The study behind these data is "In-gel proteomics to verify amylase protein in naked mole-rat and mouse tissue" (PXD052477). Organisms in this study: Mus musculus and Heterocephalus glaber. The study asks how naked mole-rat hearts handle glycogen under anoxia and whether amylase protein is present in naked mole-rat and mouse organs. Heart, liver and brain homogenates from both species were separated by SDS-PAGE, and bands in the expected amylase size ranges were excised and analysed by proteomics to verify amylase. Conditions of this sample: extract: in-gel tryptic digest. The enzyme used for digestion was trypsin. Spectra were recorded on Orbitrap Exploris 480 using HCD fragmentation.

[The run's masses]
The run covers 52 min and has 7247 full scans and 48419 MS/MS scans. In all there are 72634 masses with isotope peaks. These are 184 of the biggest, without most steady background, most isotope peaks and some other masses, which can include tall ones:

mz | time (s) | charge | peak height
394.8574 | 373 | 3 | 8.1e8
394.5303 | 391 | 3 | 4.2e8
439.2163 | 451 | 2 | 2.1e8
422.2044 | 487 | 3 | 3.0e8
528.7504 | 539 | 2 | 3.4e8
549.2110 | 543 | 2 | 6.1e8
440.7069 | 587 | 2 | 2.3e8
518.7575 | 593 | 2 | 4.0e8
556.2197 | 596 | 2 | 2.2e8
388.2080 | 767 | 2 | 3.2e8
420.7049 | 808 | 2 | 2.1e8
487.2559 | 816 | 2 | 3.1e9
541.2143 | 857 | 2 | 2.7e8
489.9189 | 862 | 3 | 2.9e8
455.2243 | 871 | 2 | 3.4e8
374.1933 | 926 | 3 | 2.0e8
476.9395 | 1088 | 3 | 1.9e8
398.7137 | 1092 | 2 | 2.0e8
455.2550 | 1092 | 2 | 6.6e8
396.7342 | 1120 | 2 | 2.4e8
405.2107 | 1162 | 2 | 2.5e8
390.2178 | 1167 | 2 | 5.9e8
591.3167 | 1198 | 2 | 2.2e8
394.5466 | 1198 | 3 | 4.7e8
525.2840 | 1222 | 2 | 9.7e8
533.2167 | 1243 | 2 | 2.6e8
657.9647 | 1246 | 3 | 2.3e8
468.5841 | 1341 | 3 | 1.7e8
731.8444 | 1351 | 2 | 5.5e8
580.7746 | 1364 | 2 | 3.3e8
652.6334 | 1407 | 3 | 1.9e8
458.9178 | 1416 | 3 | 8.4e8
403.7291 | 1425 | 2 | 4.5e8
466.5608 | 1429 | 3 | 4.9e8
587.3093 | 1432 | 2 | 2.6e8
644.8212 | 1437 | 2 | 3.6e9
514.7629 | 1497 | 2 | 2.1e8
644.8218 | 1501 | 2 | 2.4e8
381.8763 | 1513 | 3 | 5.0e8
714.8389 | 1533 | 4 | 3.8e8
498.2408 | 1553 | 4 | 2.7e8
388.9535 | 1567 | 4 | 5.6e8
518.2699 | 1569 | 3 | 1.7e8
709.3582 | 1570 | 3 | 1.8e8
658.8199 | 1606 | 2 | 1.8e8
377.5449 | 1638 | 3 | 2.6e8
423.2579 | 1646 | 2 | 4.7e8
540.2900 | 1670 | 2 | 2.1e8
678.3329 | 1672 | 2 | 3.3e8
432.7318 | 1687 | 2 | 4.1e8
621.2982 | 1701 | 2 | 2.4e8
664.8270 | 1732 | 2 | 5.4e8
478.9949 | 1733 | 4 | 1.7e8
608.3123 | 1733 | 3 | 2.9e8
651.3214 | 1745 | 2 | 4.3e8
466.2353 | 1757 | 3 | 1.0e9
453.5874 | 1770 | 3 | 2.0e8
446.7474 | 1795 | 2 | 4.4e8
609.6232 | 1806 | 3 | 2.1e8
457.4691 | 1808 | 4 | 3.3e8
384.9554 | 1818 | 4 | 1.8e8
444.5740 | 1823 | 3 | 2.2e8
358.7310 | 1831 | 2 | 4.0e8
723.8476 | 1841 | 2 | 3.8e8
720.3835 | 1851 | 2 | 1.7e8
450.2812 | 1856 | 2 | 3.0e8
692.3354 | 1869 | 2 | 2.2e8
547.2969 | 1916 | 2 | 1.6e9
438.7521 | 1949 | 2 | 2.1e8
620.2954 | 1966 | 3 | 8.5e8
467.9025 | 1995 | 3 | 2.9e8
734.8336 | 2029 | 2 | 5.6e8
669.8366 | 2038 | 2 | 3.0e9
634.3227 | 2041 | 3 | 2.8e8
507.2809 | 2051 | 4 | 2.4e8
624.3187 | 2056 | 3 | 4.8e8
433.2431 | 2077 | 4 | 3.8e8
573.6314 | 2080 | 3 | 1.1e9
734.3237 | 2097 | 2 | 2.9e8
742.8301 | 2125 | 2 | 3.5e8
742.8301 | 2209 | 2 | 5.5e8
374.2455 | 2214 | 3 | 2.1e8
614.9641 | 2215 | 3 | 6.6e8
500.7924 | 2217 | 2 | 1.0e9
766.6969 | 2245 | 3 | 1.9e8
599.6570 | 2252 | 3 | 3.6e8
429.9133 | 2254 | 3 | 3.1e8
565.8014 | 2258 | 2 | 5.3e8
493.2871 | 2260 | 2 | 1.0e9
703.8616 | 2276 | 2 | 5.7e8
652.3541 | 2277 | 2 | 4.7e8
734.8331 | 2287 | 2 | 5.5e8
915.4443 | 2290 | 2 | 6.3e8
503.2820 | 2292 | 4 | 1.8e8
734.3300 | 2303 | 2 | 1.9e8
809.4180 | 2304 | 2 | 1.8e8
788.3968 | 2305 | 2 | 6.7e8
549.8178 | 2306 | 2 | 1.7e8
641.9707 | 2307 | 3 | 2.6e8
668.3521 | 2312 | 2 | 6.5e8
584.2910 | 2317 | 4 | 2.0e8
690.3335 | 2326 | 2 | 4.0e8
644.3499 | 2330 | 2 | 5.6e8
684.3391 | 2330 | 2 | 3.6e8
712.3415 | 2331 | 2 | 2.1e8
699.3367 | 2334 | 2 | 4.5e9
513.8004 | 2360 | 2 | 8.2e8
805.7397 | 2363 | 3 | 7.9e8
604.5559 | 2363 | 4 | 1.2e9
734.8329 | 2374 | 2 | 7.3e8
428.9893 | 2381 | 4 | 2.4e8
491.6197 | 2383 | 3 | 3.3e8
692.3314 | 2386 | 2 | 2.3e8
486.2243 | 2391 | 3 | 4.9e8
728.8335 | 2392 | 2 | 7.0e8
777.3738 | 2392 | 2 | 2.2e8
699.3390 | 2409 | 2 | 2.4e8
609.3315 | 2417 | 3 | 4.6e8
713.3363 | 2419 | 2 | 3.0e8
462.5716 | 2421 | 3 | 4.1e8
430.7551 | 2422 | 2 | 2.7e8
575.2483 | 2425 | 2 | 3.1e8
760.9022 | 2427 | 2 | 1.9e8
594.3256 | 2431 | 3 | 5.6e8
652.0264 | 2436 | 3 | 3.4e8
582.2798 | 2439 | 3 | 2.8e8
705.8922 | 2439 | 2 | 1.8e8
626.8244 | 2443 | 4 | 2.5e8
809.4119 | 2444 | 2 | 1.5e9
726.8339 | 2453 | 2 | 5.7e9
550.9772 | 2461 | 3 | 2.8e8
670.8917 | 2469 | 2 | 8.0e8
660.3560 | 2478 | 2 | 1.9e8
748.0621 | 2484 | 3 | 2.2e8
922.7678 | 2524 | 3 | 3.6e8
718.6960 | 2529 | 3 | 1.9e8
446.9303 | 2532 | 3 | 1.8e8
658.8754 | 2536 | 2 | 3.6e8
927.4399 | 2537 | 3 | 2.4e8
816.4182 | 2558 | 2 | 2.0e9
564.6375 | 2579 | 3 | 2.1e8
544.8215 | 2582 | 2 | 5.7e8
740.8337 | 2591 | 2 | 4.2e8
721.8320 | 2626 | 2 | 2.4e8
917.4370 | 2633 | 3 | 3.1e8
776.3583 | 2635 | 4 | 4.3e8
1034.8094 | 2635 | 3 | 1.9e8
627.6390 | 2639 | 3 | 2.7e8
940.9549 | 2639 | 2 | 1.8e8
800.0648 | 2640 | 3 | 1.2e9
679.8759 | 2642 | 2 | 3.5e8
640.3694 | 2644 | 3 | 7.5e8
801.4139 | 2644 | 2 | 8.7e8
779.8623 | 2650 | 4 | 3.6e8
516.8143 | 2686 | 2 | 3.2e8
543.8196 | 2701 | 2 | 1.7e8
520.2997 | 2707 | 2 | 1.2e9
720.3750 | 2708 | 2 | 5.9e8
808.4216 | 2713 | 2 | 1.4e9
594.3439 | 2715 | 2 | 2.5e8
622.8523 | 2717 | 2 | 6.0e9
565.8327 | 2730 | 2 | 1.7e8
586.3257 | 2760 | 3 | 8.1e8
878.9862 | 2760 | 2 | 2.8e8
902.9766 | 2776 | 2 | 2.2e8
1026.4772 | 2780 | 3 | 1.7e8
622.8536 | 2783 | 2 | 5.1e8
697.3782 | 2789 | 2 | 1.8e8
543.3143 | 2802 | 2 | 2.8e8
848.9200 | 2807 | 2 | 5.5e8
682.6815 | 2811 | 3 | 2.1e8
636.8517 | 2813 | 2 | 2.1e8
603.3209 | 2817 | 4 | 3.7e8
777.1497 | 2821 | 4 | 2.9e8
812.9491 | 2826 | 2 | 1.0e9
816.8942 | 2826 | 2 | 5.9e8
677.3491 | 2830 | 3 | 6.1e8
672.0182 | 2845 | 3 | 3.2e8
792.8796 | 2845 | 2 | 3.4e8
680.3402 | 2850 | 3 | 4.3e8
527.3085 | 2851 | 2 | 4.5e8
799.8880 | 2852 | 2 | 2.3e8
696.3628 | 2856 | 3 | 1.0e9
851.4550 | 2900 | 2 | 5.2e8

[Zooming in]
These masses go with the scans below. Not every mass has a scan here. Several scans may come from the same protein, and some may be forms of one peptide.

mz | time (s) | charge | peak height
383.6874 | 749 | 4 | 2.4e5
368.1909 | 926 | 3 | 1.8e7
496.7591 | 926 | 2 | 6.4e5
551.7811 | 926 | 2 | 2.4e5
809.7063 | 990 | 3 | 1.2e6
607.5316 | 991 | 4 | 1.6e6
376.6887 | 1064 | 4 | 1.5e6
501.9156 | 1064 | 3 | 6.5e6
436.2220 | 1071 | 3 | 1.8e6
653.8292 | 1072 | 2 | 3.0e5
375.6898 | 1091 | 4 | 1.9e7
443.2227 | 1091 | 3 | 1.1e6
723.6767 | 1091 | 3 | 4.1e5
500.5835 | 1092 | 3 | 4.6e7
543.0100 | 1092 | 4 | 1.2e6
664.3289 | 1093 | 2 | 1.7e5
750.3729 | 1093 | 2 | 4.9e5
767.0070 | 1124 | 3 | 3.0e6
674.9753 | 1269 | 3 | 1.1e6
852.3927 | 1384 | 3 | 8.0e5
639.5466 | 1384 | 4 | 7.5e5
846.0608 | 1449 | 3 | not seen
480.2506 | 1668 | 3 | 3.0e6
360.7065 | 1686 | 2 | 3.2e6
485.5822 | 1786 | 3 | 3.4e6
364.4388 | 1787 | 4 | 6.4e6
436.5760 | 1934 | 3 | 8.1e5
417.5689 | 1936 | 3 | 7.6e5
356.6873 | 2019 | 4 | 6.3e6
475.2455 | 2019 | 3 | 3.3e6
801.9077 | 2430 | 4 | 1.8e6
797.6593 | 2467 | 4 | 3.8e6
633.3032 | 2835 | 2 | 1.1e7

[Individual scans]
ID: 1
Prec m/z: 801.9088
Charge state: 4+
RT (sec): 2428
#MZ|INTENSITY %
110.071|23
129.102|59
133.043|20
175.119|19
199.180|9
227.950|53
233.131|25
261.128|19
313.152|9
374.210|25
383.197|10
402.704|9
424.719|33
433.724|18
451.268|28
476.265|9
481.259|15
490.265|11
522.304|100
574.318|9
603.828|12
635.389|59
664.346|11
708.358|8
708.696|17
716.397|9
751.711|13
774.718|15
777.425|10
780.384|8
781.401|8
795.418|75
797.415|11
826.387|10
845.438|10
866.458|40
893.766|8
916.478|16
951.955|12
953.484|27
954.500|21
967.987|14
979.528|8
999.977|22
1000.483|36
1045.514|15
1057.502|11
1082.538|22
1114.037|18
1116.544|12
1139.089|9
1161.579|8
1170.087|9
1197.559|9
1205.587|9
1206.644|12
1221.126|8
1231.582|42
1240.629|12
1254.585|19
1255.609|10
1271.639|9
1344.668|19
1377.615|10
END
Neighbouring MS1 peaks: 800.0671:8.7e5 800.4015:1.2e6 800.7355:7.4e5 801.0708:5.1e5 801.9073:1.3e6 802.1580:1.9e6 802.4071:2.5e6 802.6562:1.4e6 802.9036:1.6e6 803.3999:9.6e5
Putative IDs:
- N[+0.9840]SKPVHTTILNPHIHLM[+15.9949]GDESAC[+57.0215]IAYIR - 90%
Protein: Calcium/calmodulin-dependent protein kinase type II subunit alpha (Camk2a, P11798, Mus musculus)
Peak labels: H immonium = 110.07; C(cam) immonium = 133.04; y1 = 175.12; int(LM[+15.9949]-CO) = 233.13; int(LM[+15.9949]) = 261.13; b3-H2O = 313.15; b7++ = 383.20; b8-H2O++ = 424.72; b8++ = 433.72; y3 = 451.27; b9-H2O++ = 481.26; b9++ = 490.27; y4 = 522.30; b11++ = 603.83; y5 = 635.39; b6 = 664.35; b19+++ = 708.36; b19+++ iso1 = 708.70; b14++ = 777.43; b21+++ = 780.38; y6 = 795.42; parent-H2O++++ = 797.42; y14++ = 826.39; y7 = 866.46; y8 = 953.48; y17-CH4SO++ = 967.99; b9 = 979.53; y17++ = 999.98; y17++ iso1 = 1000.48; y9 = 1082.54; b21-NH3++ = 1161.58; b21++ = 1170.09; y10 = 1197.56; b22++ = 1205.59; b11 = 1206.64; y11 = 1254.59

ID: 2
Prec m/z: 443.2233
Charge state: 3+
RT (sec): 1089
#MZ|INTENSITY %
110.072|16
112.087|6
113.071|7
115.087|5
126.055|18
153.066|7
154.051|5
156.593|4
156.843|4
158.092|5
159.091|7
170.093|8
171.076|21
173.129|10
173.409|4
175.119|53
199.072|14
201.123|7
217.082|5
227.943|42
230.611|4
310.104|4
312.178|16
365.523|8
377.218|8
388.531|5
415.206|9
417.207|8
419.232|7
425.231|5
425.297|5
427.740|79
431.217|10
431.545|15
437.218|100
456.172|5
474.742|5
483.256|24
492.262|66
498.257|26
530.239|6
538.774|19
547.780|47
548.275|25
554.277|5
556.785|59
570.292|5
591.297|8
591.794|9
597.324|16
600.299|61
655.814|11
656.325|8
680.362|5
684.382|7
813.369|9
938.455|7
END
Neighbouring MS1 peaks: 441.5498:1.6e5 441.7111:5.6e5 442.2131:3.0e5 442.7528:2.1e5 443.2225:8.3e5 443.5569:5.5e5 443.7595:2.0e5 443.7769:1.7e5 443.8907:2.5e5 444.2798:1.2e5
Putative IDs:
- QSEETRVWHR - 99%
Protein: Calcium/calmodulin-dependent protein kinase type II subunit alpha (Camk2a, P11798, Mus musculus) (or a close relative)
Peak labels: H immonium = 110.07; R-NH3 immonium = 112.09; y2++ = 156.59; y1-NH3 = 158.09; W immonium = 159.09; y1 = 175.12; b2-NH3 = 199.07; int(SE) = 217.08; y2 = 312.18; y5++ = 377.22; y6-NH3++ = 419.23; y6++ = 427.74; parent-H2O+++ = 437.22; b4-H2O = 456.17; y7-H2O++ = 483.26; y7++ = 492.26; y3 = 498.26; y8-H2O++ = 547.78; y8-NH3++ = 548.28; y8++ = 556.79; y9-H2O++ = 591.30; y9-H2O++ iso1 = 591.79; y4 = 597.32; y9++ = 600.30; b7-NH3 = 813.37

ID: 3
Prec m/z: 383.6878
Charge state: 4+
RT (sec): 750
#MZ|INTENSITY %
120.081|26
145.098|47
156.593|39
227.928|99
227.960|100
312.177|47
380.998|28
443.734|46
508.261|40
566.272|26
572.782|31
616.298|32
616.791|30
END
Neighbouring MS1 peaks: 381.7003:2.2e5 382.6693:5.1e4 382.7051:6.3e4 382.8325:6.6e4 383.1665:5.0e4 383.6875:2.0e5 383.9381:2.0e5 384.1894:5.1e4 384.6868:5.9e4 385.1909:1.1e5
Putative IDs:
- TAQSEETRVW[+31.9898]HR - 35%
Protein: Calcium/calmodulin-dependent protein kinase type II subunit alpha (Camk2a, P11798, Mus musculus), if the peptide is right
Peak labels: a2 = 145.10; y2++ = 156.59; y2 = 312.18; y6++ = 443.73; y7++ = 508.26; y8++ = 572.78; y9++ = 616.30

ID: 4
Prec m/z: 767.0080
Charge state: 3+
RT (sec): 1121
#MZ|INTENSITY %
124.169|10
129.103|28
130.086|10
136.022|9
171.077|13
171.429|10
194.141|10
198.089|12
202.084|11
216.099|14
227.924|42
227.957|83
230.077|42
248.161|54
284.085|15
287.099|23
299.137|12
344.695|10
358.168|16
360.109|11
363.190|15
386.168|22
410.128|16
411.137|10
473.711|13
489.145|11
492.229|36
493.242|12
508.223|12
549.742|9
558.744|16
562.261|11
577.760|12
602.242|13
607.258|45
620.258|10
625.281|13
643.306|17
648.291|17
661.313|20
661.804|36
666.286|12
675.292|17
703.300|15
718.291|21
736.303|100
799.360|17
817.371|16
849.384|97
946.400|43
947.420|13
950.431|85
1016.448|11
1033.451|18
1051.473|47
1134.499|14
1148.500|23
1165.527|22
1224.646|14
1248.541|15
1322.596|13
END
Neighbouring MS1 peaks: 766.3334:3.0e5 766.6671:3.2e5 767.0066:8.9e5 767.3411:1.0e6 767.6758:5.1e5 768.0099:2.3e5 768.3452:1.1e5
Putative IDs:
- NDGVKESSESTNTTIEDEDTK - 99%
Protein: Calcium/calmodulin-dependent protein kinase type II subunit alpha (Camk2a, P11798, Mus musculus)
Peak labels: y1-H2O = 129.10; y1-NH3 = 130.09; int(TN-H2O) = 198.09; a2 = 202.08; int(TN) = 216.10; b2 = 230.08; y2 = 248.16; b3 = 287.10; y3 = 363.19; b4 = 386.17; b9++ = 473.71; int(EDED) = 489.15; y4 = 492.23; b10-H2O++ = 508.22; b11-H2O++ = 558.74; y5 = 607.26; y11-NH3++ = 625.28; b6 = 643.31; b13-H2O++ = 666.29; b13++ = 675.29; y6-H2O = 718.29; y6 = 736.30; b8-H2O = 799.36; b8 = 817.37; y7 = 849.38; b9 = 946.40; y8 = 950.43; b10 = 1033.45; y9 = 1051.47; b11 = 1134.50; y10-NH3 = 1148.50; y10 = 1165.53; b12 = 1248.54

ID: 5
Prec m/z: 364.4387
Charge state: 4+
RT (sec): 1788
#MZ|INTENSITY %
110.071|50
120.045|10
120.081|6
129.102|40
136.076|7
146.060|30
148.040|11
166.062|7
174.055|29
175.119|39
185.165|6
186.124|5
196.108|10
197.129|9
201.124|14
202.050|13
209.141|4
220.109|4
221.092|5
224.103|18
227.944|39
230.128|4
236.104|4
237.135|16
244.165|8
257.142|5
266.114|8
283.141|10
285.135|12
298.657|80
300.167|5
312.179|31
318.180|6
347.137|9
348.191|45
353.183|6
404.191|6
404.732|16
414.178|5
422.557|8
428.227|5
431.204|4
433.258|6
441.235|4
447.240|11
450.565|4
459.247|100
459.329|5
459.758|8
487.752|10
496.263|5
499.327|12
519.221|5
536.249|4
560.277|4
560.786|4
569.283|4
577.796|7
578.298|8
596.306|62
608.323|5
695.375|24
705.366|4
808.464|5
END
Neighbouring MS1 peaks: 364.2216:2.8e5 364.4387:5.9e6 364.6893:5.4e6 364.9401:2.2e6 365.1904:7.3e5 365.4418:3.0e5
Putative IDs:
- DGKW[+31.9898]QIVHFHR - 90%
Protein: Calcium/calmodulin-dependent protein kinase type II subunit alpha (Camk2a, P11798, Mus musculus)
Peak labels: H immonium = 110.07; F immonium = 120.08; y1 = 175.12; int(GK) = 186.12; int(VH-CO) = 209.14; y3++ = 230.13; int(VH) = 237.14; int(HF-CO) = 257.14; b3-H2O = 283.14; int(HF) = 285.14; y4++ = 298.66; y2 = 312.18; int(W[+31.9898]Q) = 347.14; y5++ = 348.19; int(GKW[+31.9898]) = 404.19; y6++ = 404.73; y3-H2O = 441.24; y10+++ = 447.24; y3 = 459.25; b4 = 519.22; y8-NH3++ = 569.28; y8++ = 577.80; y4-H2O = 578.30; y4 = 596.31; y5 = 695.38; y6 = 808.46

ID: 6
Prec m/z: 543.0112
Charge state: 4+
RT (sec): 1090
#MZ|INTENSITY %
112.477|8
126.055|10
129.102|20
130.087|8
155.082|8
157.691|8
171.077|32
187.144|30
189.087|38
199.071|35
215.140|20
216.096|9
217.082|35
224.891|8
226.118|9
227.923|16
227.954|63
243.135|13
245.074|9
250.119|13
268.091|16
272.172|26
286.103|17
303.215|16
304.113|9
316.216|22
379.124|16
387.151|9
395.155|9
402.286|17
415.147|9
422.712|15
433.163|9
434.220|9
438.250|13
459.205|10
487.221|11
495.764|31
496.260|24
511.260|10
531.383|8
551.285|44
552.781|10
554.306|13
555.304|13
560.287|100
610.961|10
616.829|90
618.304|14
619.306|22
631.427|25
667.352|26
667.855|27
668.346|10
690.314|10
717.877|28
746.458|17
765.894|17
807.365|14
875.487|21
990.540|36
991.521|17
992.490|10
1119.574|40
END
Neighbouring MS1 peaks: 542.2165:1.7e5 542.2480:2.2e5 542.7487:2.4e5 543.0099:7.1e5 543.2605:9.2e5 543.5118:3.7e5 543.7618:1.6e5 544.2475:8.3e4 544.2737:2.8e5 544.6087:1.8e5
Putative IDs:
- ESSESTNTTIEDEDTKVRK - 99%
Protein: Calcium/calmodulin-dependent protein kinase type II subunit alpha (Camk2a, P11798, Mus musculus)
Peak labels: y1-H2O = 129.10; y1-NH3 = 130.09; int(TI-CO) = 187.14; a2 = 189.09; b2-H2O = 199.07; int(TI) = 215.14; b2 = 217.08; int(IE) = 243.14; b3-H2O = 286.10; y2 = 303.22; b3 = 304.11; y5++ = 316.22; y3 = 402.29; b4-H2O = 415.15; b4 = 433.16; y7++ = 438.25; y8++ = 495.76; y9-H2O++ = 551.29; y9++ = 560.29; y10++ = 616.83; y5 = 631.43; y11++ = 667.35; y11++ iso1 = 667.86; y12++ = 717.88; y6 = 746.46; y13-H2O++ = 765.89; y7 = 875.49; y8 = 990.54; y9 = 1119.57

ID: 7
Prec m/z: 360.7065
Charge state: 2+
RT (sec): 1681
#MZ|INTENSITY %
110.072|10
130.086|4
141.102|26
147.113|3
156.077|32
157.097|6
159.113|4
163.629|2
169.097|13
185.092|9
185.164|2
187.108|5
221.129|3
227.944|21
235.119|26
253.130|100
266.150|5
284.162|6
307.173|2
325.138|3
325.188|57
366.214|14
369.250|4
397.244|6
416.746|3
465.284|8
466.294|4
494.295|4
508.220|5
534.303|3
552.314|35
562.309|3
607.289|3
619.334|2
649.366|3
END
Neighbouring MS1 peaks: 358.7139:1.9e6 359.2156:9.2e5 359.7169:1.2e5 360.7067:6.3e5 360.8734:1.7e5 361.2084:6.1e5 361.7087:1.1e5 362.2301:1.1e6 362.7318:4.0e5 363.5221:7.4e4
Putative IDs:
- APSVLPH - 99%
Protein: Calcium/calmodulin-dependent protein kinase type II subunit alpha (Camk2a, P11798, Mus musculus)
Peak labels: H immonium = 110.07; a2 = 141.10; y1 = 156.08; int(PS-CO) = 157.10; int(SV-CO) = 159.11; b2 = 169.10; int(PS) = 185.09; int(SV) = 187.11; y2-H2O = 235.12; y2 = 253.13; int(PSV-H2O) = 266.15; int(PSV) = 284.16; y6++ = 325.19; y3 = 366.21; int(PSVL) = 397.24; y4 = 465.28; int(PSVLP) = 494.30; y5-H2O = 534.30; y5 = 552.31; y6 = 649.37

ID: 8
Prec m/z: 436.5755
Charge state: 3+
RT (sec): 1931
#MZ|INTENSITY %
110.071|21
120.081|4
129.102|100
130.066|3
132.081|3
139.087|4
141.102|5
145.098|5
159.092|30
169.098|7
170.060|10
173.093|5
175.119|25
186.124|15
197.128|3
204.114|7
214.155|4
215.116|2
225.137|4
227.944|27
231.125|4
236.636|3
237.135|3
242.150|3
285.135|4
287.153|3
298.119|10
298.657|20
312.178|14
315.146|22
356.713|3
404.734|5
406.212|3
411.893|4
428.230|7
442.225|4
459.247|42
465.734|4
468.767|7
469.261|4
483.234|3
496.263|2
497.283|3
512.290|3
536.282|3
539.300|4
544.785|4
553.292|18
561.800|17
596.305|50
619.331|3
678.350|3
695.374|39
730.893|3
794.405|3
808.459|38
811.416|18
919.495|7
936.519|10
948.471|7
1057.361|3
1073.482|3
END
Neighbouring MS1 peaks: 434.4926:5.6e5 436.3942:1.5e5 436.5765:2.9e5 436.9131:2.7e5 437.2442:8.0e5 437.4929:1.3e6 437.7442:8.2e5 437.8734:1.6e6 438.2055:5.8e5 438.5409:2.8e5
Relative to scan 5, the neutral mass is about 147.02 Da lighter. Recurring here: scan 5's y1, y2, y3, y4, y4++, y5, y6 and y6++.
Putative IDs:
- GKWQIVHFHR - 99%
Protein: Calcium/calmodulin-dependent protein kinase type II subunit alpha (Camk2a, P11798, Mus musculus)
Peak labels: H immonium = 110.07; F immonium = 120.08; W immonium = 159.09; b2-NH3 = 169.10; y1 = 175.12; b2 = 186.12; int(QI-CO) = 214.16; int(VH) = 237.14; int(QI) = 242.15; int(HF) = 285.14; int(WQ-CO) = 287.15; y4++ = 298.66; y2 = 312.18; int(WQ) = 315.15; b6++ = 356.71; y6++ = 404.73; int(WQI) = 428.23; y3-NH3 = 442.23; y3 = 459.25; y7++ = 468.77; b4-NH3 = 483.23; y8-NH3++ = 553.29; y8++ = 561.80; y4 = 596.31; y5-NH3 = 678.35; y5 = 695.37; y6 = 808.46; y7-NH3 = 919.50; y7 = 936.52

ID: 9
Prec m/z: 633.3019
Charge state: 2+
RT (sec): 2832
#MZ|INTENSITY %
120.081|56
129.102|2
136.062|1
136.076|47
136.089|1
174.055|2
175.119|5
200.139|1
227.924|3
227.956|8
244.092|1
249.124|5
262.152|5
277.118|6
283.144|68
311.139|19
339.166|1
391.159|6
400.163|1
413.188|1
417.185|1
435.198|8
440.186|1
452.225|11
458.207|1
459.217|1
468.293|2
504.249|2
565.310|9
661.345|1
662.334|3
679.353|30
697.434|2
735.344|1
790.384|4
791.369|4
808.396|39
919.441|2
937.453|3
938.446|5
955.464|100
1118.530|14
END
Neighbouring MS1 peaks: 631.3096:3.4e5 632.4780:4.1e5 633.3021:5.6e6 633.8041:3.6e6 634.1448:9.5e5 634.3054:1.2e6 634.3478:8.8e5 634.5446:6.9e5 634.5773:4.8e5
Putative IDs:
- FYFENLW[+3.9949]SR - 90%
Protein: Calcium/calmodulin-dependent protein kinase type II subunit alpha (Camk2a, P11798, Mus musculus)
Peak labels: F immonium = 120.08; Y immonium = 136.08; y1 = 175.12; int(EN) = 244.09; int(FE-CO) = 249.12; y2 = 262.15; int(FE) = 277.12; a2 = 283.14; b2 = 311.14; int(FEN) = 391.16; y3-NH3 = 435.20; y3 = 452.23; b3 = 458.21; int(FENL) = 504.25; y4 = 565.31; y5-H2O = 661.35; y5 = 679.35; y6-H2O = 790.38; y6-NH3 = 791.37; y6 = 808.40; y7-H2O = 937.45; y7-NH3 = 938.45; y7 = 955.46; y8 = 1118.53

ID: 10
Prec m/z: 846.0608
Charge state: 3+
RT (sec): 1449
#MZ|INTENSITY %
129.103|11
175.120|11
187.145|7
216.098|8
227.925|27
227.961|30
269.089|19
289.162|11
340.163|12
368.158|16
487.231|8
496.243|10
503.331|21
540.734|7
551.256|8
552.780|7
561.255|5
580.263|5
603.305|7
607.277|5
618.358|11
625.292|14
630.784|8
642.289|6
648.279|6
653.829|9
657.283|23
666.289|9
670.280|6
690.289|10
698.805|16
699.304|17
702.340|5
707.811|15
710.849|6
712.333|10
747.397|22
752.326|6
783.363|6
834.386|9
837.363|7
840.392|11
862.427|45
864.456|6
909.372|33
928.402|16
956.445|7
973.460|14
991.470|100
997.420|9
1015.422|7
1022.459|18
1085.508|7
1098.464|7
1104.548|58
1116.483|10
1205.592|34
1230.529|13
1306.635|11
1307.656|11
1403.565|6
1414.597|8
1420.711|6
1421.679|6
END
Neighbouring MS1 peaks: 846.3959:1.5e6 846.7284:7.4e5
Putative IDs:
- ND[-18.0106]GVKESSESTNTTIEDEDTKVR - 85%
Protein: Calcium/calmodulin-dependent protein kinase type II subunit alpha (Camk2a, P11798, Mus musculus)
Peak labels: y1 = 175.12; int(TN) = 216.10; b3 = 269.09; a4 = 340.16; b4 = 368.16; y8-H2O++ = 487.23; y4 = 503.33; y9++ = 552.78; y10++ = 603.31; b6-H2O = 607.28; y5 = 618.36; b6 = 625.29; y11++ = 653.83; b13-H2O++ = 657.28; b13++ = 666.29; y12-NH3++ = 702.34; b14-H2O++ = 707.81; y12++ = 710.85; b7 = 712.33; y6 = 747.40; parent-NH3+++ = 840.39; y7 = 862.43; b9 = 928.40; y17++ = 956.45; y8-H2O = 973.46; y8 = 991.47; b10-H2O = 997.42; b10 = 1015.42; b11-H2O = 1098.46; y9 = 1104.55; b11 = 1116.48; y10 = 1205.59; b12 = 1230.53; y11 = 1306.64; b14-H2O = 1414.60

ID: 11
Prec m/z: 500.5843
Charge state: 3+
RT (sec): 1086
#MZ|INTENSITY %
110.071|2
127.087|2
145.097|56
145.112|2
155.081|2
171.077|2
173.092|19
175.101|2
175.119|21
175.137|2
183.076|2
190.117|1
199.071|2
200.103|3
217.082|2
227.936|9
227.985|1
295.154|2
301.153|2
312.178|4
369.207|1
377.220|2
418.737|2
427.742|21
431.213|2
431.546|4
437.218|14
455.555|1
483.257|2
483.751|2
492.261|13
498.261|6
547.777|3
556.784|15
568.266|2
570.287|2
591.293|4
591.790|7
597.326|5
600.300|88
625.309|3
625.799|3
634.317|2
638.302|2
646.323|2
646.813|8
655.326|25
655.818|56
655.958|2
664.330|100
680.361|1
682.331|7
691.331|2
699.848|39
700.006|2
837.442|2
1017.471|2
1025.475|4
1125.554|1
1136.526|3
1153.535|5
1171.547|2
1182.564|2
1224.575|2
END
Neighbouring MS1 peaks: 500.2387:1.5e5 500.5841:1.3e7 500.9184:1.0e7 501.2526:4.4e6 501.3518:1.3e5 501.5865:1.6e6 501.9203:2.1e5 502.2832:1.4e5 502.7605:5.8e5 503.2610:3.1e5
Against scan 2, the neutral mass is about 172.08 Da heavier. The two peak together, so the shorter may have broken off the longer in the ion source. Recurring here: scan 2's y2, y3, y4, y5++, y6++, y7++, y8++ and y9++.
Putative IDs:
- TAQSEETRVWHR - 99%
Protein: Calcium/calmodulin-dependent protein kinase type II subunit alpha (Camk2a, P11798, Mus musculus)
Peak labels: H immonium = 110.07; a2 = 145.10; b2-H2O = 155.08; b2 = 173.09; y1 = 175.12; int(SE-H2O) = 199.07; int(AQ) = 200.10; int(SE) = 217.08; y2-NH3 = 295.15; b3 = 301.15; y2 = 312.18; y5++ = 377.22; y6-H2O++ = 418.74; y6++ = 427.74; y7-H2O++ = 483.26; y7-NH3++ = 483.75; y7++ = 492.26; y3 = 498.26; y8-H2O++ = 547.78; y8++ = 556.78; y9-H2O++ = 591.29; y9-NH3++ = 591.79; y4 = 597.33; y9++ = 600.30; y10-H2O++ = 655.33; y10-NH3++ = 655.82; y10++ = 664.33; y11-NH3++ = 691.33; y11++ = 699.85; y6-NH3 = 837.44; b10-NH3 = 1171.55; y9-NH3 = 1182.56

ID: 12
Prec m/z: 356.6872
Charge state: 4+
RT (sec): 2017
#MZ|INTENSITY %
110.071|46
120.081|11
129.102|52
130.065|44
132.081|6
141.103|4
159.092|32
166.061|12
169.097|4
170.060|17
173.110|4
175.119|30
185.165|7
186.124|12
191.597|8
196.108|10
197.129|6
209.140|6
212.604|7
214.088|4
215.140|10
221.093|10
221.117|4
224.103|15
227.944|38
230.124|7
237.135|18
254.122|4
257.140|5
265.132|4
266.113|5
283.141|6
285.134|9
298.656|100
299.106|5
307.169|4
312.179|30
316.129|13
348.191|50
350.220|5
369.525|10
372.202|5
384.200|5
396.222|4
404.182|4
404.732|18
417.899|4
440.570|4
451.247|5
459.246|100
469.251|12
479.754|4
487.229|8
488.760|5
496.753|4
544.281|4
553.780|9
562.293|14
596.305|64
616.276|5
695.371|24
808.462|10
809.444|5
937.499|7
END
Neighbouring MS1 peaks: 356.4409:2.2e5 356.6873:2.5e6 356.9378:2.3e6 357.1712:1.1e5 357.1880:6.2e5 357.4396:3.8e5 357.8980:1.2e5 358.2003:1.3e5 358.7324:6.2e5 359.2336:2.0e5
Against scan 5, this peptide measures about 31.01 Da lighter. The peaks in common include that scan's y3, y3++, y4, y4++, y5, y5++, y6 and y6++. Shifted by that mass, divided by the ion's charge: that scan's y8++ to 562.29.
Putative IDs:
- DGKWQ[+0.9840]IVHFHR - 99%
Protein: Calcium/calmodulin-dependent protein kinase type II subunit alpha (Camk2a, P11798, Mus musculus)
Peak labels: H immonium = 110.07; F immonium = 120.08; W immonium = 159.09; y1 = 175.12; int(GK) = 186.12; int(VH-CO) = 209.14; y3++ = 230.12; int(VH) = 237.14; int(HF-CO) = 257.14; b3-H2O = 283.14; int(HF) = 285.13; y4++ = 298.66; y2 = 312.18; int(WQ[+0.9840]) = 316.13; y5++ = 348.19; int(IVH) = 350.22; int(GKW) = 372.20; int(VHF) = 384.20; y6-NH3++ = 396.22; y6++ = 404.73; y9+++ = 417.90; y3 = 459.25; y7++ = 469.25; b4 = 487.23; y8-NH3++ = 553.78; y8++ = 562.29; y4 = 596.31; b5 = 616.28; y5 = 695.37; y6 = 808.46; y7 = 937.50

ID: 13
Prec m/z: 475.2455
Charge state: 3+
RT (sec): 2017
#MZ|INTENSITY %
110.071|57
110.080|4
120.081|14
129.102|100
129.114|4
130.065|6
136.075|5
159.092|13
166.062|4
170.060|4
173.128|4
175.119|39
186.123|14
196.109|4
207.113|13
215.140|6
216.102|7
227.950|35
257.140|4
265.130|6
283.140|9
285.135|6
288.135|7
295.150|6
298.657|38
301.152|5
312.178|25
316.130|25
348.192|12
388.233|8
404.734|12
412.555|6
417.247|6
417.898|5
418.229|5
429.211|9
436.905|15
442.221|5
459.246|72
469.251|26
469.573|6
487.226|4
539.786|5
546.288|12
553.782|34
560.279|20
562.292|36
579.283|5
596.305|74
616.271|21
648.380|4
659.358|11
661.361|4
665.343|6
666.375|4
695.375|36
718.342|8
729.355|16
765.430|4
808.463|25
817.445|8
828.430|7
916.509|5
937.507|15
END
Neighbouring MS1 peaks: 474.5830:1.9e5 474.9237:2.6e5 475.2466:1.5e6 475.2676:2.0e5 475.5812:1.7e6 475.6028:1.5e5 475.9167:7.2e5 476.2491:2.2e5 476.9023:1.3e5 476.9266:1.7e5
Same neutral mass as scan 12, at another charge and at about the same time. The peaks in common include scan 12's y5, y5++, y6, y6++, y7, y7++, y8++ and y9+++.
Putative IDs:
- DGKWQ[+0.9840]IVHFHR - 99%
Protein: Calcium/calmodulin-dependent protein kinase type II subunit alpha (Camk2a, P11798, Mus musculus)
Peak labels: H immonium = 110.07; F immonium = 120.08; R immonium = 129.11; W immonium = 159.09; y1 = 175.12; int(GK) = 186.12; int(HF-CO) = 257.14; b3-H2O = 283.14; int(HF) = 285.14; int(WQ[+0.9840]-CO) = 288.14; y2-NH3 = 295.15; y4++ = 298.66; b3 = 301.15; y2 = 312.18; int(WQ[+0.9840]) = 316.13; y5++ = 348.19; y6++ = 404.73; y9+++ = 417.90; y9+++ iso1 = 418.23; int(WQ[+0.9840]I) = 429.21; y10+++ = 436.91; y3-NH3 = 442.22; y3 = 459.25; y7++ = 469.25; parent-NH3+++ = 469.57; b4 = 487.23; y8-NH3++ = 553.78; y8++ = 562.29; y4-NH3 = 579.28; y4 = 596.31; b5 = 616.27; y5 = 695.38; b6 = 729.36; y6 = 808.46; b7 = 828.43; y7 = 937.51

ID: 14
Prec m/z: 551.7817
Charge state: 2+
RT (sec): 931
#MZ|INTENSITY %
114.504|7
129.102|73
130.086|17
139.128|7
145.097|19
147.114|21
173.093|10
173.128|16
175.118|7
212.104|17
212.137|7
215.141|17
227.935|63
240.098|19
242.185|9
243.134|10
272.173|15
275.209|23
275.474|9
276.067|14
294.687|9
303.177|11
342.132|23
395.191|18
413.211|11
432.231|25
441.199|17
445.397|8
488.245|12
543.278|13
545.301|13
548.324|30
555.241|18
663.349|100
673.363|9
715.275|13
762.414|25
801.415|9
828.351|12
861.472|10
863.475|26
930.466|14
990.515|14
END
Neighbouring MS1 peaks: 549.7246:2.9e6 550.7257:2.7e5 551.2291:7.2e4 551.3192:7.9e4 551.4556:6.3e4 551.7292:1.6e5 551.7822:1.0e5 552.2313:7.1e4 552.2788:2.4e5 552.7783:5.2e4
Putative IDs:
- QE[-18.0106]TVDC[+57.0215]LKK - 85%
Protein: Calcium/calmodulin-dependent protein kinase type II subunit alpha (Camk2a, P11798, Mus musculus) (or a close relative)
Peak labels: y1-H2O = 129.10; y1-NH3 = 130.09; y1 = 147.11; a2 = 212.10; b2 = 240.10; int(LK) = 242.19; y2 = 275.21; int(DC[+57.0215]) = 276.07; y7++ = 432.23; parent-NH3++ = 543.28; y4 = 548.32; b5 = 555.24; y5 = 663.35; b6 = 715.28; y6 = 762.41; b7 = 828.35; y7 = 863.48

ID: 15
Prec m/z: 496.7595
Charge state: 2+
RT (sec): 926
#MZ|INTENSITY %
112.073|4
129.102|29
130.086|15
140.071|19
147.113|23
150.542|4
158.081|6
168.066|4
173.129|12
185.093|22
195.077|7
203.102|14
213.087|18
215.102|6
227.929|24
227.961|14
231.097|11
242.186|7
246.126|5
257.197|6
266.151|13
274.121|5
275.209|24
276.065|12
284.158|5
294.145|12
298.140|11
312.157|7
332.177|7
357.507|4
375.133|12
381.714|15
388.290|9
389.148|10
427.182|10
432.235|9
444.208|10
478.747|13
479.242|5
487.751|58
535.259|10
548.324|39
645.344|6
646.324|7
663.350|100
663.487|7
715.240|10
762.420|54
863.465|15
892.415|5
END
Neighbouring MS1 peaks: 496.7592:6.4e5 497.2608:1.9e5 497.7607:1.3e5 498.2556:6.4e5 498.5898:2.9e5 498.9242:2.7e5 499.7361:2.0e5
Compared with scan 14, the neutral mass is about 110.04 Da lighter. The two peak together, so the shorter may have broken off the longer in the ion source. The peaks in common include that scan's y1, y2, y4, y5, y6, y7 and y7++.
Putative IDs:
- ETVDC[+57.0215]LKK - 99%
Protein: Calcium/calmodulin-dependent protein kinase type II subunit alpha (Camk2a, P11798, Mus musculus) (or a close relative)
Peak labels: y1-H2O = 129.10; y1-NH3 = 130.09; y1 = 147.11; a2 = 203.10; b2-H2O = 213.09; int(VD) = 215.10; b2 = 231.10; int(LK) = 242.19; int(C[+57.0215]L-CO) = 246.13; y2-H2O = 257.20; y4-NH3++ = 266.15; int(C[+57.0215]L) = 274.12; y2 = 275.21; int(DC[+57.0215]) = 276.07; b3-H2O = 312.16; y5++ = 332.18; int(VDC[+57.0215]) = 375.13; y6++ = 381.71; y3 = 388.29; int(DC[+57.0215]L) = 389.15; b4-H2O = 427.18; y7++ = 432.24; parent-H2O++ = 487.75; y4 = 548.32; y5-H2O = 645.34; y5-NH3 = 646.32; y5 = 663.35; y6 = 762.42; y7 = 863.47

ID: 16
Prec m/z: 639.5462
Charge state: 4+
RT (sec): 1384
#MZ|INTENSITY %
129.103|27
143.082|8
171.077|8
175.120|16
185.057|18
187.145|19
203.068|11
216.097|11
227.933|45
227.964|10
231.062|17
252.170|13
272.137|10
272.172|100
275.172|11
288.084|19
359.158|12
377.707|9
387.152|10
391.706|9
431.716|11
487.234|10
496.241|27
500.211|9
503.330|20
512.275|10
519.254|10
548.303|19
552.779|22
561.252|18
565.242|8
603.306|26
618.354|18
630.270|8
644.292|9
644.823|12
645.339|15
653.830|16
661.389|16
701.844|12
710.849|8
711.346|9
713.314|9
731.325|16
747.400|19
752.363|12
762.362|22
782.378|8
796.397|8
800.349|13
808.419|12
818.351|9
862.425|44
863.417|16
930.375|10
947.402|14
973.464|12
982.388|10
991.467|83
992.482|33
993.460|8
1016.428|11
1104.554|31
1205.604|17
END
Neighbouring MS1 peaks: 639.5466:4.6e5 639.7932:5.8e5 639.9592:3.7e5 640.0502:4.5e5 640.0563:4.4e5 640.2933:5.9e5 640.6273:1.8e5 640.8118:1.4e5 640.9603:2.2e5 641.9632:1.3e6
Against scan 10, this peptide measures about 19.00 Da heavier. Recurring here: that scan's y7, y8, y9, y9++, y10, y10++, y11++ and y12++. Moved by the same mass: that scan's b3 to 288.08, b4 to 387.15, b6 to 644.29, b7 to 731.33, b9 to 947.40.
Putative IDs:
- N[+0.9840]DGVKESSESTNTTIEDEDTKVR - 98%
Protein: Calcium/calmodulin-dependent protein kinase type II subunit alpha (Camk2a, P11798, Mus musculus)
Peak labels: y1 = 175.12; a2 = 203.07; int(TN) = 216.10; b2 = 231.06; y4++ = 252.17; b3 = 288.08; a4 = 359.16; b4 = 387.15; y7++ = 431.72; y8-H2O++ = 487.23; y8++ = 496.24; y4 = 503.33; y9++ = 552.78; y10++ = 603.31; y5 = 618.35; b6 = 644.29; y11-H2O++ = 644.82; y11++ = 653.83; y12-H2O++ = 701.84; y12++ = 710.85; y12++ iso1 = 711.35; b7-H2O = 713.31; b7 = 731.33; y6 = 747.40; y13-H2O++ = 752.36; b8-H2O = 800.35; b8 = 818.35; y7 = 862.43; b9-NH3 = 930.38; b9 = 947.40; y8-H2O = 973.46; y8 = 991.47; b10-H2O = 1016.43; y9 = 1104.55; y10 = 1205.60

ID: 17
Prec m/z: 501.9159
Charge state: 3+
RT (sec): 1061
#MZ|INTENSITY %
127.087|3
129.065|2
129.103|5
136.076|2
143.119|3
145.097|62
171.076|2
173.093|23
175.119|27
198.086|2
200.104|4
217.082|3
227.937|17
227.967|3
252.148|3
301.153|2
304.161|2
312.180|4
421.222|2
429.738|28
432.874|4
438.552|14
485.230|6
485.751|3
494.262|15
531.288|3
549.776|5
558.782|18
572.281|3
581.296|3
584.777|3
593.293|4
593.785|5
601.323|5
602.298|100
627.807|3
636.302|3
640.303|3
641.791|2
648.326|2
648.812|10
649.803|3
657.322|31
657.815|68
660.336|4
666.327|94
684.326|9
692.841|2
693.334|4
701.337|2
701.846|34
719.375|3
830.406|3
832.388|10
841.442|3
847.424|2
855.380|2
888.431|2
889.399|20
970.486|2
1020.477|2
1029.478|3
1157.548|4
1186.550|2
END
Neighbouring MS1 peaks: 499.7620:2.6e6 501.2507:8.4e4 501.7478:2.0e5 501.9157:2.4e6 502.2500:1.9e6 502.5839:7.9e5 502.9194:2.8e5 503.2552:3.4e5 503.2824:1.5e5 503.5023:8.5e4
Against scan 11, this peptide measures about 3.99 Da heavier. Recurring here: that scan's b2, b3, y1 and y2. Shifted by that mass, divided by the ion's charge: that scan's y4 to 601.32, y6++ to 429.74, y7++ to 494.26, y8++ to 558.78, y9++ to 602.30.
Putative IDs:
- TAQSEETRVW[+3.9949]HR - 90%
Protein: Calcium/calmodulin-dependent protein kinase type II subunit alpha (Camk2a, P11798, Mus musculus)
Peak labels: a2 = 145.10; b2 = 173.09; y1 = 175.12; int(AQ) = 200.10; int(SE) = 217.08; b3 = 301.15; y2 = 312.18; y6-NH3++ = 421.22; y6++ = 429.74; y3-NH3 = 485.23; y7-NH3++ = 485.75; y7++ = 494.26; y8-H2O++ = 549.78; y8++ = 558.78; y9-H2O++ = 593.29; y9-NH3++ = 593.79; y4 = 601.32; y9++ = 602.30; y10-H2O++ = 657.32; y10-NH3++ = 657.82; y10++ = 666.33; y11-H2O++ = 692.84; y11-NH3++ = 693.33; y11++ = 701.85; y6-NH3 = 841.44; y7-NH3 = 970.49

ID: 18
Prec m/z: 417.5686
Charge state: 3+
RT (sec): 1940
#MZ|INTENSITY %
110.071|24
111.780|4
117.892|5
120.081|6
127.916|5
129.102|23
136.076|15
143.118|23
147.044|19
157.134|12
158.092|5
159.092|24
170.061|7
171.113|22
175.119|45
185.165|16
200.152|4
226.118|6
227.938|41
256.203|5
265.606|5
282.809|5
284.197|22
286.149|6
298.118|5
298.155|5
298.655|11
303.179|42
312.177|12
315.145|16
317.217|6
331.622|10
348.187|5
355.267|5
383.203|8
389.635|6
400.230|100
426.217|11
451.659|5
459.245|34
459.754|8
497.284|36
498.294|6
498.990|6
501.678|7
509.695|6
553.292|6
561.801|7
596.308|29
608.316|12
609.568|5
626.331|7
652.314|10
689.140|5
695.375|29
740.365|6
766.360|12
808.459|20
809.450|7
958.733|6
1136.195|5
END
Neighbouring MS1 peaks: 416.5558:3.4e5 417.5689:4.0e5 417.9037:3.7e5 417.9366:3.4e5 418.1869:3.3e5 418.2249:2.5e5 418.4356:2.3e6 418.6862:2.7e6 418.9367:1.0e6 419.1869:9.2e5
Against scan 8, this peptide measures about 57.02 Da lighter. The two peak together, so the shorter may have broken off the longer in the ion source. Recurring here: scan 8's y1, y2, y3, y4, y4++, y5, y6 and y8++.
Putative IDs:
- KWQIVHFHR - 99%
Protein: Calcium/calmodulin-dependent protein kinase type II subunit alpha (Camk2a, P11798, Mus musculus)
Peak labels: H immonium = 110.07; F immonium = 120.08; b2++ = 158.09; W immonium = 159.09; y1 = 175.12; b2-NH3 = 298.16; y4++ = 298.66; y2 = 312.18; y5++ = 348.19; b3-NH3 = 426.22; y3 = 459.25; int(IVHF) = 497.28; y8-NH3++ = 553.29; y8++ = 561.80; y4 = 596.31; y5 = 695.38; y6 = 808.46

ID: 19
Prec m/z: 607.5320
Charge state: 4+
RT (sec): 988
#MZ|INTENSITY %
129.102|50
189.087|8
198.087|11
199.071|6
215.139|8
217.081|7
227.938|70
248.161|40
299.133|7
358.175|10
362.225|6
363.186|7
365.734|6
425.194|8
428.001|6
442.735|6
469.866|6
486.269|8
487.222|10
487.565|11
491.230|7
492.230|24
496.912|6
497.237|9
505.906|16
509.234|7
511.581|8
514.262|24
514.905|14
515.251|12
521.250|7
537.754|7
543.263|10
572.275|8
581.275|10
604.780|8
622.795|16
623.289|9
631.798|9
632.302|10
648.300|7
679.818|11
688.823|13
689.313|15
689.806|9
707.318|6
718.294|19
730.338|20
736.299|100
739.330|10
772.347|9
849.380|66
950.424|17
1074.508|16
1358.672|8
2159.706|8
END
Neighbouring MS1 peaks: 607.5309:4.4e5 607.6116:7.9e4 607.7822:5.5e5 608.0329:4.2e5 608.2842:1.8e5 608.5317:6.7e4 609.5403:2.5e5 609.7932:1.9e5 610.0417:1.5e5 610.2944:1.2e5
Relative to scan 4, this peptide measures about 128.10 Da heavier. The peaks in common include that scan's y2, y3, y4, y6, y7 and y8. Shifted by that mass, divided by the ion's charge: that scan's b2 to 358.18 (b3 here), b4 to 514.26 (b5 here), b9 to 1074.51 (b10 here), b9++ to 537.75 (b10++ here), b13++ to 739.33 (b14++ here).
Putative IDs:
- KNDGVKESSESTNTTIEDEDTK - 99%
Protein: Calcium/calmodulin-dependent protein kinase type II subunit alpha (Camk2a, P11798, Mus musculus)
Peak labels: y1-H2O = 129.10; int(ST) = 189.09; int(ES-H2O) = 199.07; int(TI) = 215.14; int(ES) = 217.08; y2 = 248.16; b3 = 358.18; y3 = 363.19; y7++ = 425.19; a5 = 486.27; y4 = 492.23; b5-NH3 = 497.24; b5 = 514.26; b10++ = 537.75; b11-H2O++ = 572.28; b11++ = 581.28; b12-H2O++ = 622.80; b12-NH3++ = 623.29; b12++ = 631.80; b12++ iso1 = 632.30; b13-H2O++ = 679.82; b13++ = 688.82; y6-H2O = 718.29; b14-H2O++ = 730.34; y6 = 736.30; b14++ = 739.33; y7 = 849.38; y8 = 950.42; b10 = 1074.51

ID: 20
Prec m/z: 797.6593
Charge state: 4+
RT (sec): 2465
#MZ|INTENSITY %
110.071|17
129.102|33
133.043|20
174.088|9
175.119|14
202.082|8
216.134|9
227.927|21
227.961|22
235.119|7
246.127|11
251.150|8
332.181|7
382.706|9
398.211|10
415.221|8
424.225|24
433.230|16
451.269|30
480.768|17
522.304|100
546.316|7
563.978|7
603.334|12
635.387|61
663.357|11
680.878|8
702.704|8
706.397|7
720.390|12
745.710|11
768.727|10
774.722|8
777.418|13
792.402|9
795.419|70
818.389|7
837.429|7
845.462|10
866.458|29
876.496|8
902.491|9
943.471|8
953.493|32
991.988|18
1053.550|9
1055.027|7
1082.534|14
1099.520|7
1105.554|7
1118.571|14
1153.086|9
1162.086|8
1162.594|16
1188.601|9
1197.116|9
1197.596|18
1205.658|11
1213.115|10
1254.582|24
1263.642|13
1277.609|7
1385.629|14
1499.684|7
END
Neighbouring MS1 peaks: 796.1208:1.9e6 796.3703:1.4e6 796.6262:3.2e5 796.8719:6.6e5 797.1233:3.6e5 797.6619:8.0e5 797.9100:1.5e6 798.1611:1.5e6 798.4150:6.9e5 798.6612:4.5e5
Compared with scan 1, the neutral mass is about 17.00 Da lighter. Recurring here: that scan's y3, y4, y5, y6, y7, y8, y9 and y11. Shifted by that mass, divided by the ion's charge: that scan's b19+++ to 702.70, b21+++ to 774.72.
Putative IDs:
- NSKPVHTTILNPHIHLMGDESAC[+57.0215]IAYIR - 99%
Protein: Calcium/calmodulin-dependent protein kinase type II subunit alpha (Camk2a, P11798, Mus musculus)
Peak labels: H immonium = 110.07; C(cam) immonium = 133.04; a2 = 174.09; y1 = 175.12; b2 = 202.08; int(SK) = 216.13; int(PH) = 235.12; int(HI) = 251.15; b6++ = 332.18; b7++ = 382.71; y6++ = 398.21; b8-H2O++ = 424.23; b8++ = 433.23; y3 = 451.27; b9-H2O++ = 480.77; y4 = 522.30; b10++ = 546.32; b15+++ = 563.98; b11++ = 603.33; y5 = 635.39; b6 = 663.36; b19+++ = 702.70; b13++ = 720.39; b20+++ = 745.71; b21+++ = 774.72; y6 = 795.42; y14++ = 818.39; b15++ = 845.46; y7 = 866.46; y16++ = 943.47; y8 = 953.49; y17++ = 991.99; b19++ = 1053.55; y9 = 1082.53; y19++ = 1105.55; b21-NH3++ = 1153.09; y20++ = 1162.09; y20++ iso1 = 1162.59; b22-NH3++ = 1188.60; b22++ = 1197.12; b11 = 1205.66; y11 = 1254.58; y12 = 1385.63

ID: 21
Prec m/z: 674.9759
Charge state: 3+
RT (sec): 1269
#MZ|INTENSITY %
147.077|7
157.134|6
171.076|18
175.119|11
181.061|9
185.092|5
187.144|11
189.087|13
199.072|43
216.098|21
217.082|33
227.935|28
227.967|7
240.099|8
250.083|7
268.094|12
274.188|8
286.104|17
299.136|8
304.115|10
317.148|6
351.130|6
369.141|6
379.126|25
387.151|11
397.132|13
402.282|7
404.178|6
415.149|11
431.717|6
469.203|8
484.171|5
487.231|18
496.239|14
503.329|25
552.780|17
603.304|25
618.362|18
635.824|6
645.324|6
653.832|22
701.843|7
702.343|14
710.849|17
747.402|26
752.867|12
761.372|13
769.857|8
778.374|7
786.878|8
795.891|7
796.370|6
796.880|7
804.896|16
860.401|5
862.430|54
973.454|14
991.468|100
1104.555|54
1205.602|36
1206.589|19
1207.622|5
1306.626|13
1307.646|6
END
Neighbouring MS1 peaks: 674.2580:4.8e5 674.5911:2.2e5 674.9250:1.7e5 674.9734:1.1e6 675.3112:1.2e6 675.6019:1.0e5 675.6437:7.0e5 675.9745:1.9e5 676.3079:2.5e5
Compared with scan 10, this peptide measures about 513.25 Da lighter. Shared peaks include scan 10's y7, y8, y9, y9++, y10, y10++, y11++ and y12++. Shifted by that mass: that scan's b9 to 415.15 (b4 here).
Putative IDs:
- ESSE[-18.0106]STNTTIEDEDTKVR - 50%
- ESSES[-18.0106]TNTTIEDEDTKVR - 15%
- ESS[-18.0106]ESTNTTIEDEDTKVR - 10%
- ES[-18.0106]SESTNTTIEDEDTKVR - 5%
Protein: Calcium/calmodulin-dependent protein kinase type II subunit alpha (Camk2a, P11798, Mus musculus)
Peak labels, taking the likeliest candidate: y1 = 175.12; a2 = 189.09; b2-H2O = 199.07; int(TN) = 216.10; b2 = 217.08; y2 = 274.19; b3-H2O = 286.10; int(TNT-H2O) = 299.14; b3 = 304.12; int(TNT) = 317.15; a4 = 387.15; b4-H2O = 397.13; y3 = 402.28; int(STNT) = 404.18; b4 = 415.15; y7++ = 431.72; b5-H2O = 484.17; y8-H2O++ = 487.23; y8++ = 496.24; y4 = 503.33; y9++ = 552.78; y10++ = 603.30; y5 = 618.36; y11++ = 653.83; y12-H2O++ = 701.84; y12-NH3++ = 702.34; y12++ = 710.85; y6 = 747.40; y13-NH3++ = 752.87; y13++ = 761.37; y14-H2O++ = 795.89; y14-NH3++ = 796.37; y14++ = 804.90; y15++ = 860.40; y7 = 862.43; y8-H2O = 973.45; y8 = 991.47; y9 = 1104.56; y10 = 1205.60

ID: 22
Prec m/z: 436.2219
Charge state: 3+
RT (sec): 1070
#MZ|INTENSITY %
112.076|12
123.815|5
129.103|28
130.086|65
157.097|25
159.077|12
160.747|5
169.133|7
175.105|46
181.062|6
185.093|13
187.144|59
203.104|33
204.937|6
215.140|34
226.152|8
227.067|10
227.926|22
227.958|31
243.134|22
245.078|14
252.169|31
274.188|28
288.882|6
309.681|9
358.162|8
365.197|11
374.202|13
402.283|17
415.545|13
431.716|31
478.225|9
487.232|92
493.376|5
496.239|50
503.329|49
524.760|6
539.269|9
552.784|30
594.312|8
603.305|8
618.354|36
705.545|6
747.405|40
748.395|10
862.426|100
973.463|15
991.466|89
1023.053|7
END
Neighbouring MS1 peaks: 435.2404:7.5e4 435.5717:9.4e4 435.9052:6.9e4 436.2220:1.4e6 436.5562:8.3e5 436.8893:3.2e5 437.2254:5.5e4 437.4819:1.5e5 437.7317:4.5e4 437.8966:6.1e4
Compared with scan 10, the neutral mass is about 1229.52 Da lighter. The peaks in common include scan 10's y4, y5, y6, y7, y8, y9++ and y10++.
Putative IDs:
- TTIEDEDTKVR - 99%
Protein: Calcium/calmodulin-dependent protein kinase type II subunit alpha (Camk2a, P11798, Mus musculus)
Peak labels: a2 = 175.11; b2-H2O = 185.09; int(TI-CO) = 187.14; b2 = 203.10; int(TI) = 215.14; int(ED-H2O) = 227.07; int(IE) = 243.13; int(ED) = 245.08; y4++ = 252.17; y2 = 274.19; y5++ = 309.68; int(IED) = 358.16; y6-H2O++ = 365.20; y6++ = 374.20; y3 = 402.28; y7++ = 431.72; y8-H2O++ = 487.23; y8++ = 496.24; y4 = 503.33; y9++ = 552.78; y10++ = 603.31; y5 = 618.35; y6 = 747.41; y7 = 862.43; y8-H2O = 973.46; y8 = 991.47

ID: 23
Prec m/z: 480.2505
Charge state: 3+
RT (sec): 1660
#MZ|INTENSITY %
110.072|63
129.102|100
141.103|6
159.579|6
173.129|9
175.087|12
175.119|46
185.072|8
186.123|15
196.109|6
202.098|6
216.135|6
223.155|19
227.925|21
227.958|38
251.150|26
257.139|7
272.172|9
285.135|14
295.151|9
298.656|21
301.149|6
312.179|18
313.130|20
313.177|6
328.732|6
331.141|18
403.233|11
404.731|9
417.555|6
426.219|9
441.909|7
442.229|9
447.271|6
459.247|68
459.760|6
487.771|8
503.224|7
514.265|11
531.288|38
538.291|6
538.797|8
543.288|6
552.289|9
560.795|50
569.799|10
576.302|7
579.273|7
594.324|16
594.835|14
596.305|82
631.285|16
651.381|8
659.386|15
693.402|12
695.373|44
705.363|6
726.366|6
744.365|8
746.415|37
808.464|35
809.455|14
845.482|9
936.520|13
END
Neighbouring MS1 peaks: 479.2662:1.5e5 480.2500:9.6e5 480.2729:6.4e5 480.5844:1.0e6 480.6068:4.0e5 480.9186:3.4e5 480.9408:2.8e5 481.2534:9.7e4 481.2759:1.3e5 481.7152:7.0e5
Relative to scan 12, this peptide measures about 15.01 Da heavier. Shared peaks include scan 12's y1, y2, y3, y4, y4++, y5, y6 and y6++. Shifted by that mass, divided by the ion's charge: that scan's b5 to 631.29, y8++ to 569.80.
Putative IDs:
- DGKW[+15.9949]QIVHFHR - 90%
Protein: Calcium/calmodulin-dependent protein kinase type II subunit alpha (Camk2a, P11798, Mus musculus)
Peak labels: H immonium = 110.07; y1 = 175.12; int(GK) = 186.12; int(HF-CO) = 257.14; int(HF) = 285.14; y2-NH3 = 295.15; y4++ = 298.66; b3 = 301.15; y2 = 312.18; int(W[+15.9949]Q) = 331.14; y6++ = 404.73; y10+++ = 441.91; y3 = 459.25; b4 = 503.22; y8++ = 569.80; y4-NH3 = 579.27; y4 = 596.31; b5 = 631.29; y5 = 695.37; b6-H2O = 726.37; b6 = 744.37; y6 = 808.46; y7 = 936.52

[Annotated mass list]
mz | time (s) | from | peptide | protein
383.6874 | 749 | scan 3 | TAQSEETRVW[+31.9898]HR (only a guess) | Camk2a, if the peptide is right
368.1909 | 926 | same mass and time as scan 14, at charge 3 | QE[-18.0106]TVDC[+57.0215]LKK | Camk2a (or a close relative)
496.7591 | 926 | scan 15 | ETVDC[+57.0215]LKK | Camk2a (or a close relative)
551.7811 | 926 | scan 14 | QE[-18.0106]TVDC[+57.0215]LKK | Camk2a (or a close relative)
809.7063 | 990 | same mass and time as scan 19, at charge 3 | KNDGVKESSESTNTTIEDEDTK | Camk2a
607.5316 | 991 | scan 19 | KNDGVKESSESTNTTIEDEDTK | Camk2a
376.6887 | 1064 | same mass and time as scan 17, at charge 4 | TAQSEETRVW[+3.9949]HR | Camk2a
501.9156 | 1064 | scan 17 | TAQSEETRVW[+3.9949]HR | Camk2a
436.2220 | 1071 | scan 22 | TTIEDEDTKVR | Camk2a
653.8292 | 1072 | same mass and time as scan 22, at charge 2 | TTIEDEDTKVR | Camk2a
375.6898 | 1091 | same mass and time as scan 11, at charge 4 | TAQSEETRVWHR | Camk2a
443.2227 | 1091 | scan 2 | QSEETRVWHR | Camk2a (or a close relative)
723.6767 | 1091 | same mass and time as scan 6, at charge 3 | ESSESTNTTIEDEDTKVRK | Camk2a
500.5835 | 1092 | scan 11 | TAQSEETRVWHR | Camk2a
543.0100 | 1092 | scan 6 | ESSESTNTTIEDEDTKVRK | Camk2a
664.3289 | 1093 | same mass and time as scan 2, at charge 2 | QSEETRVWHR | Camk2a (or a close relative)
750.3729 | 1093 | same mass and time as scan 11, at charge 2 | TAQSEETRVWHR | Camk2a
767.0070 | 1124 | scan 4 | NDGVKESSESTNTTIEDEDTK | Camk2a
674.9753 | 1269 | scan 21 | ESSE[-18.0106]STNTTIEDEDTKVR (site uncertain) | Camk2a
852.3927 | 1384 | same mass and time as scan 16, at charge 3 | N[+0.9840]DGVKESSESTNTTIEDEDTKVR | Camk2a
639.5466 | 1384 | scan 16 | N[+0.9840]DGVKESSESTNTTIEDEDTKVR | Camk2a
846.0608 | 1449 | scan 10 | ND[-18.0106]GVKESSESTNTTIEDEDTKVR | Camk2a
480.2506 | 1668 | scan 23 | DGKW[+15.9949]QIVHFHR | Camk2a
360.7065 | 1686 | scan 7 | APSVLPH | Camk2a
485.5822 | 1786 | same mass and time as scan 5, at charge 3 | DGKW[+31.9898]QIVHFHR | Camk2a
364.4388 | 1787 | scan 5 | DGKW[+31.9898]QIVHFHR | Camk2a
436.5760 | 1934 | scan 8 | GKWQIVHFHR | Camk2a
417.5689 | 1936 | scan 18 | KWQIVHFHR | Camk2a
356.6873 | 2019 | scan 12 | DGKWQ[+0.9840]IVHFHR | Camk2a
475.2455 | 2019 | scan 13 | DGKWQ[+0.9840]IVHFHR | Camk2a
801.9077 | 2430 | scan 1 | N[+0.9840]SKPVHTTILNPHIHLM[+15.9949]GDESAC[+57.0215]IAYIR | Camk2a
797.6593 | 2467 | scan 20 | NSKPVHTTILNPHIHLMGDESAC[+57.0215]IAYIR | Camk2a
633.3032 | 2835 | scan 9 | FYFENLW[+3.9949]SR | Camk2a

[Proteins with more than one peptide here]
- Scans 1, 2, 4, 5, 6, 7, 8, 9, 10, 11, 12, 13, 14, 15, 16, 17, 18, 19, 20, 21, 22 and 23: 16 peptides of Calcium/calmodulin-dependent protein kinase type II subunit alpha (Camk2a, P11798, Mus musculus). These scans cover residues 284-292, 323-347, 397-433, 446-457, 459-469 and 472-478 of its 478 residues. 3 of the peptides could also come from a close relative. Scan 3 may belong here too.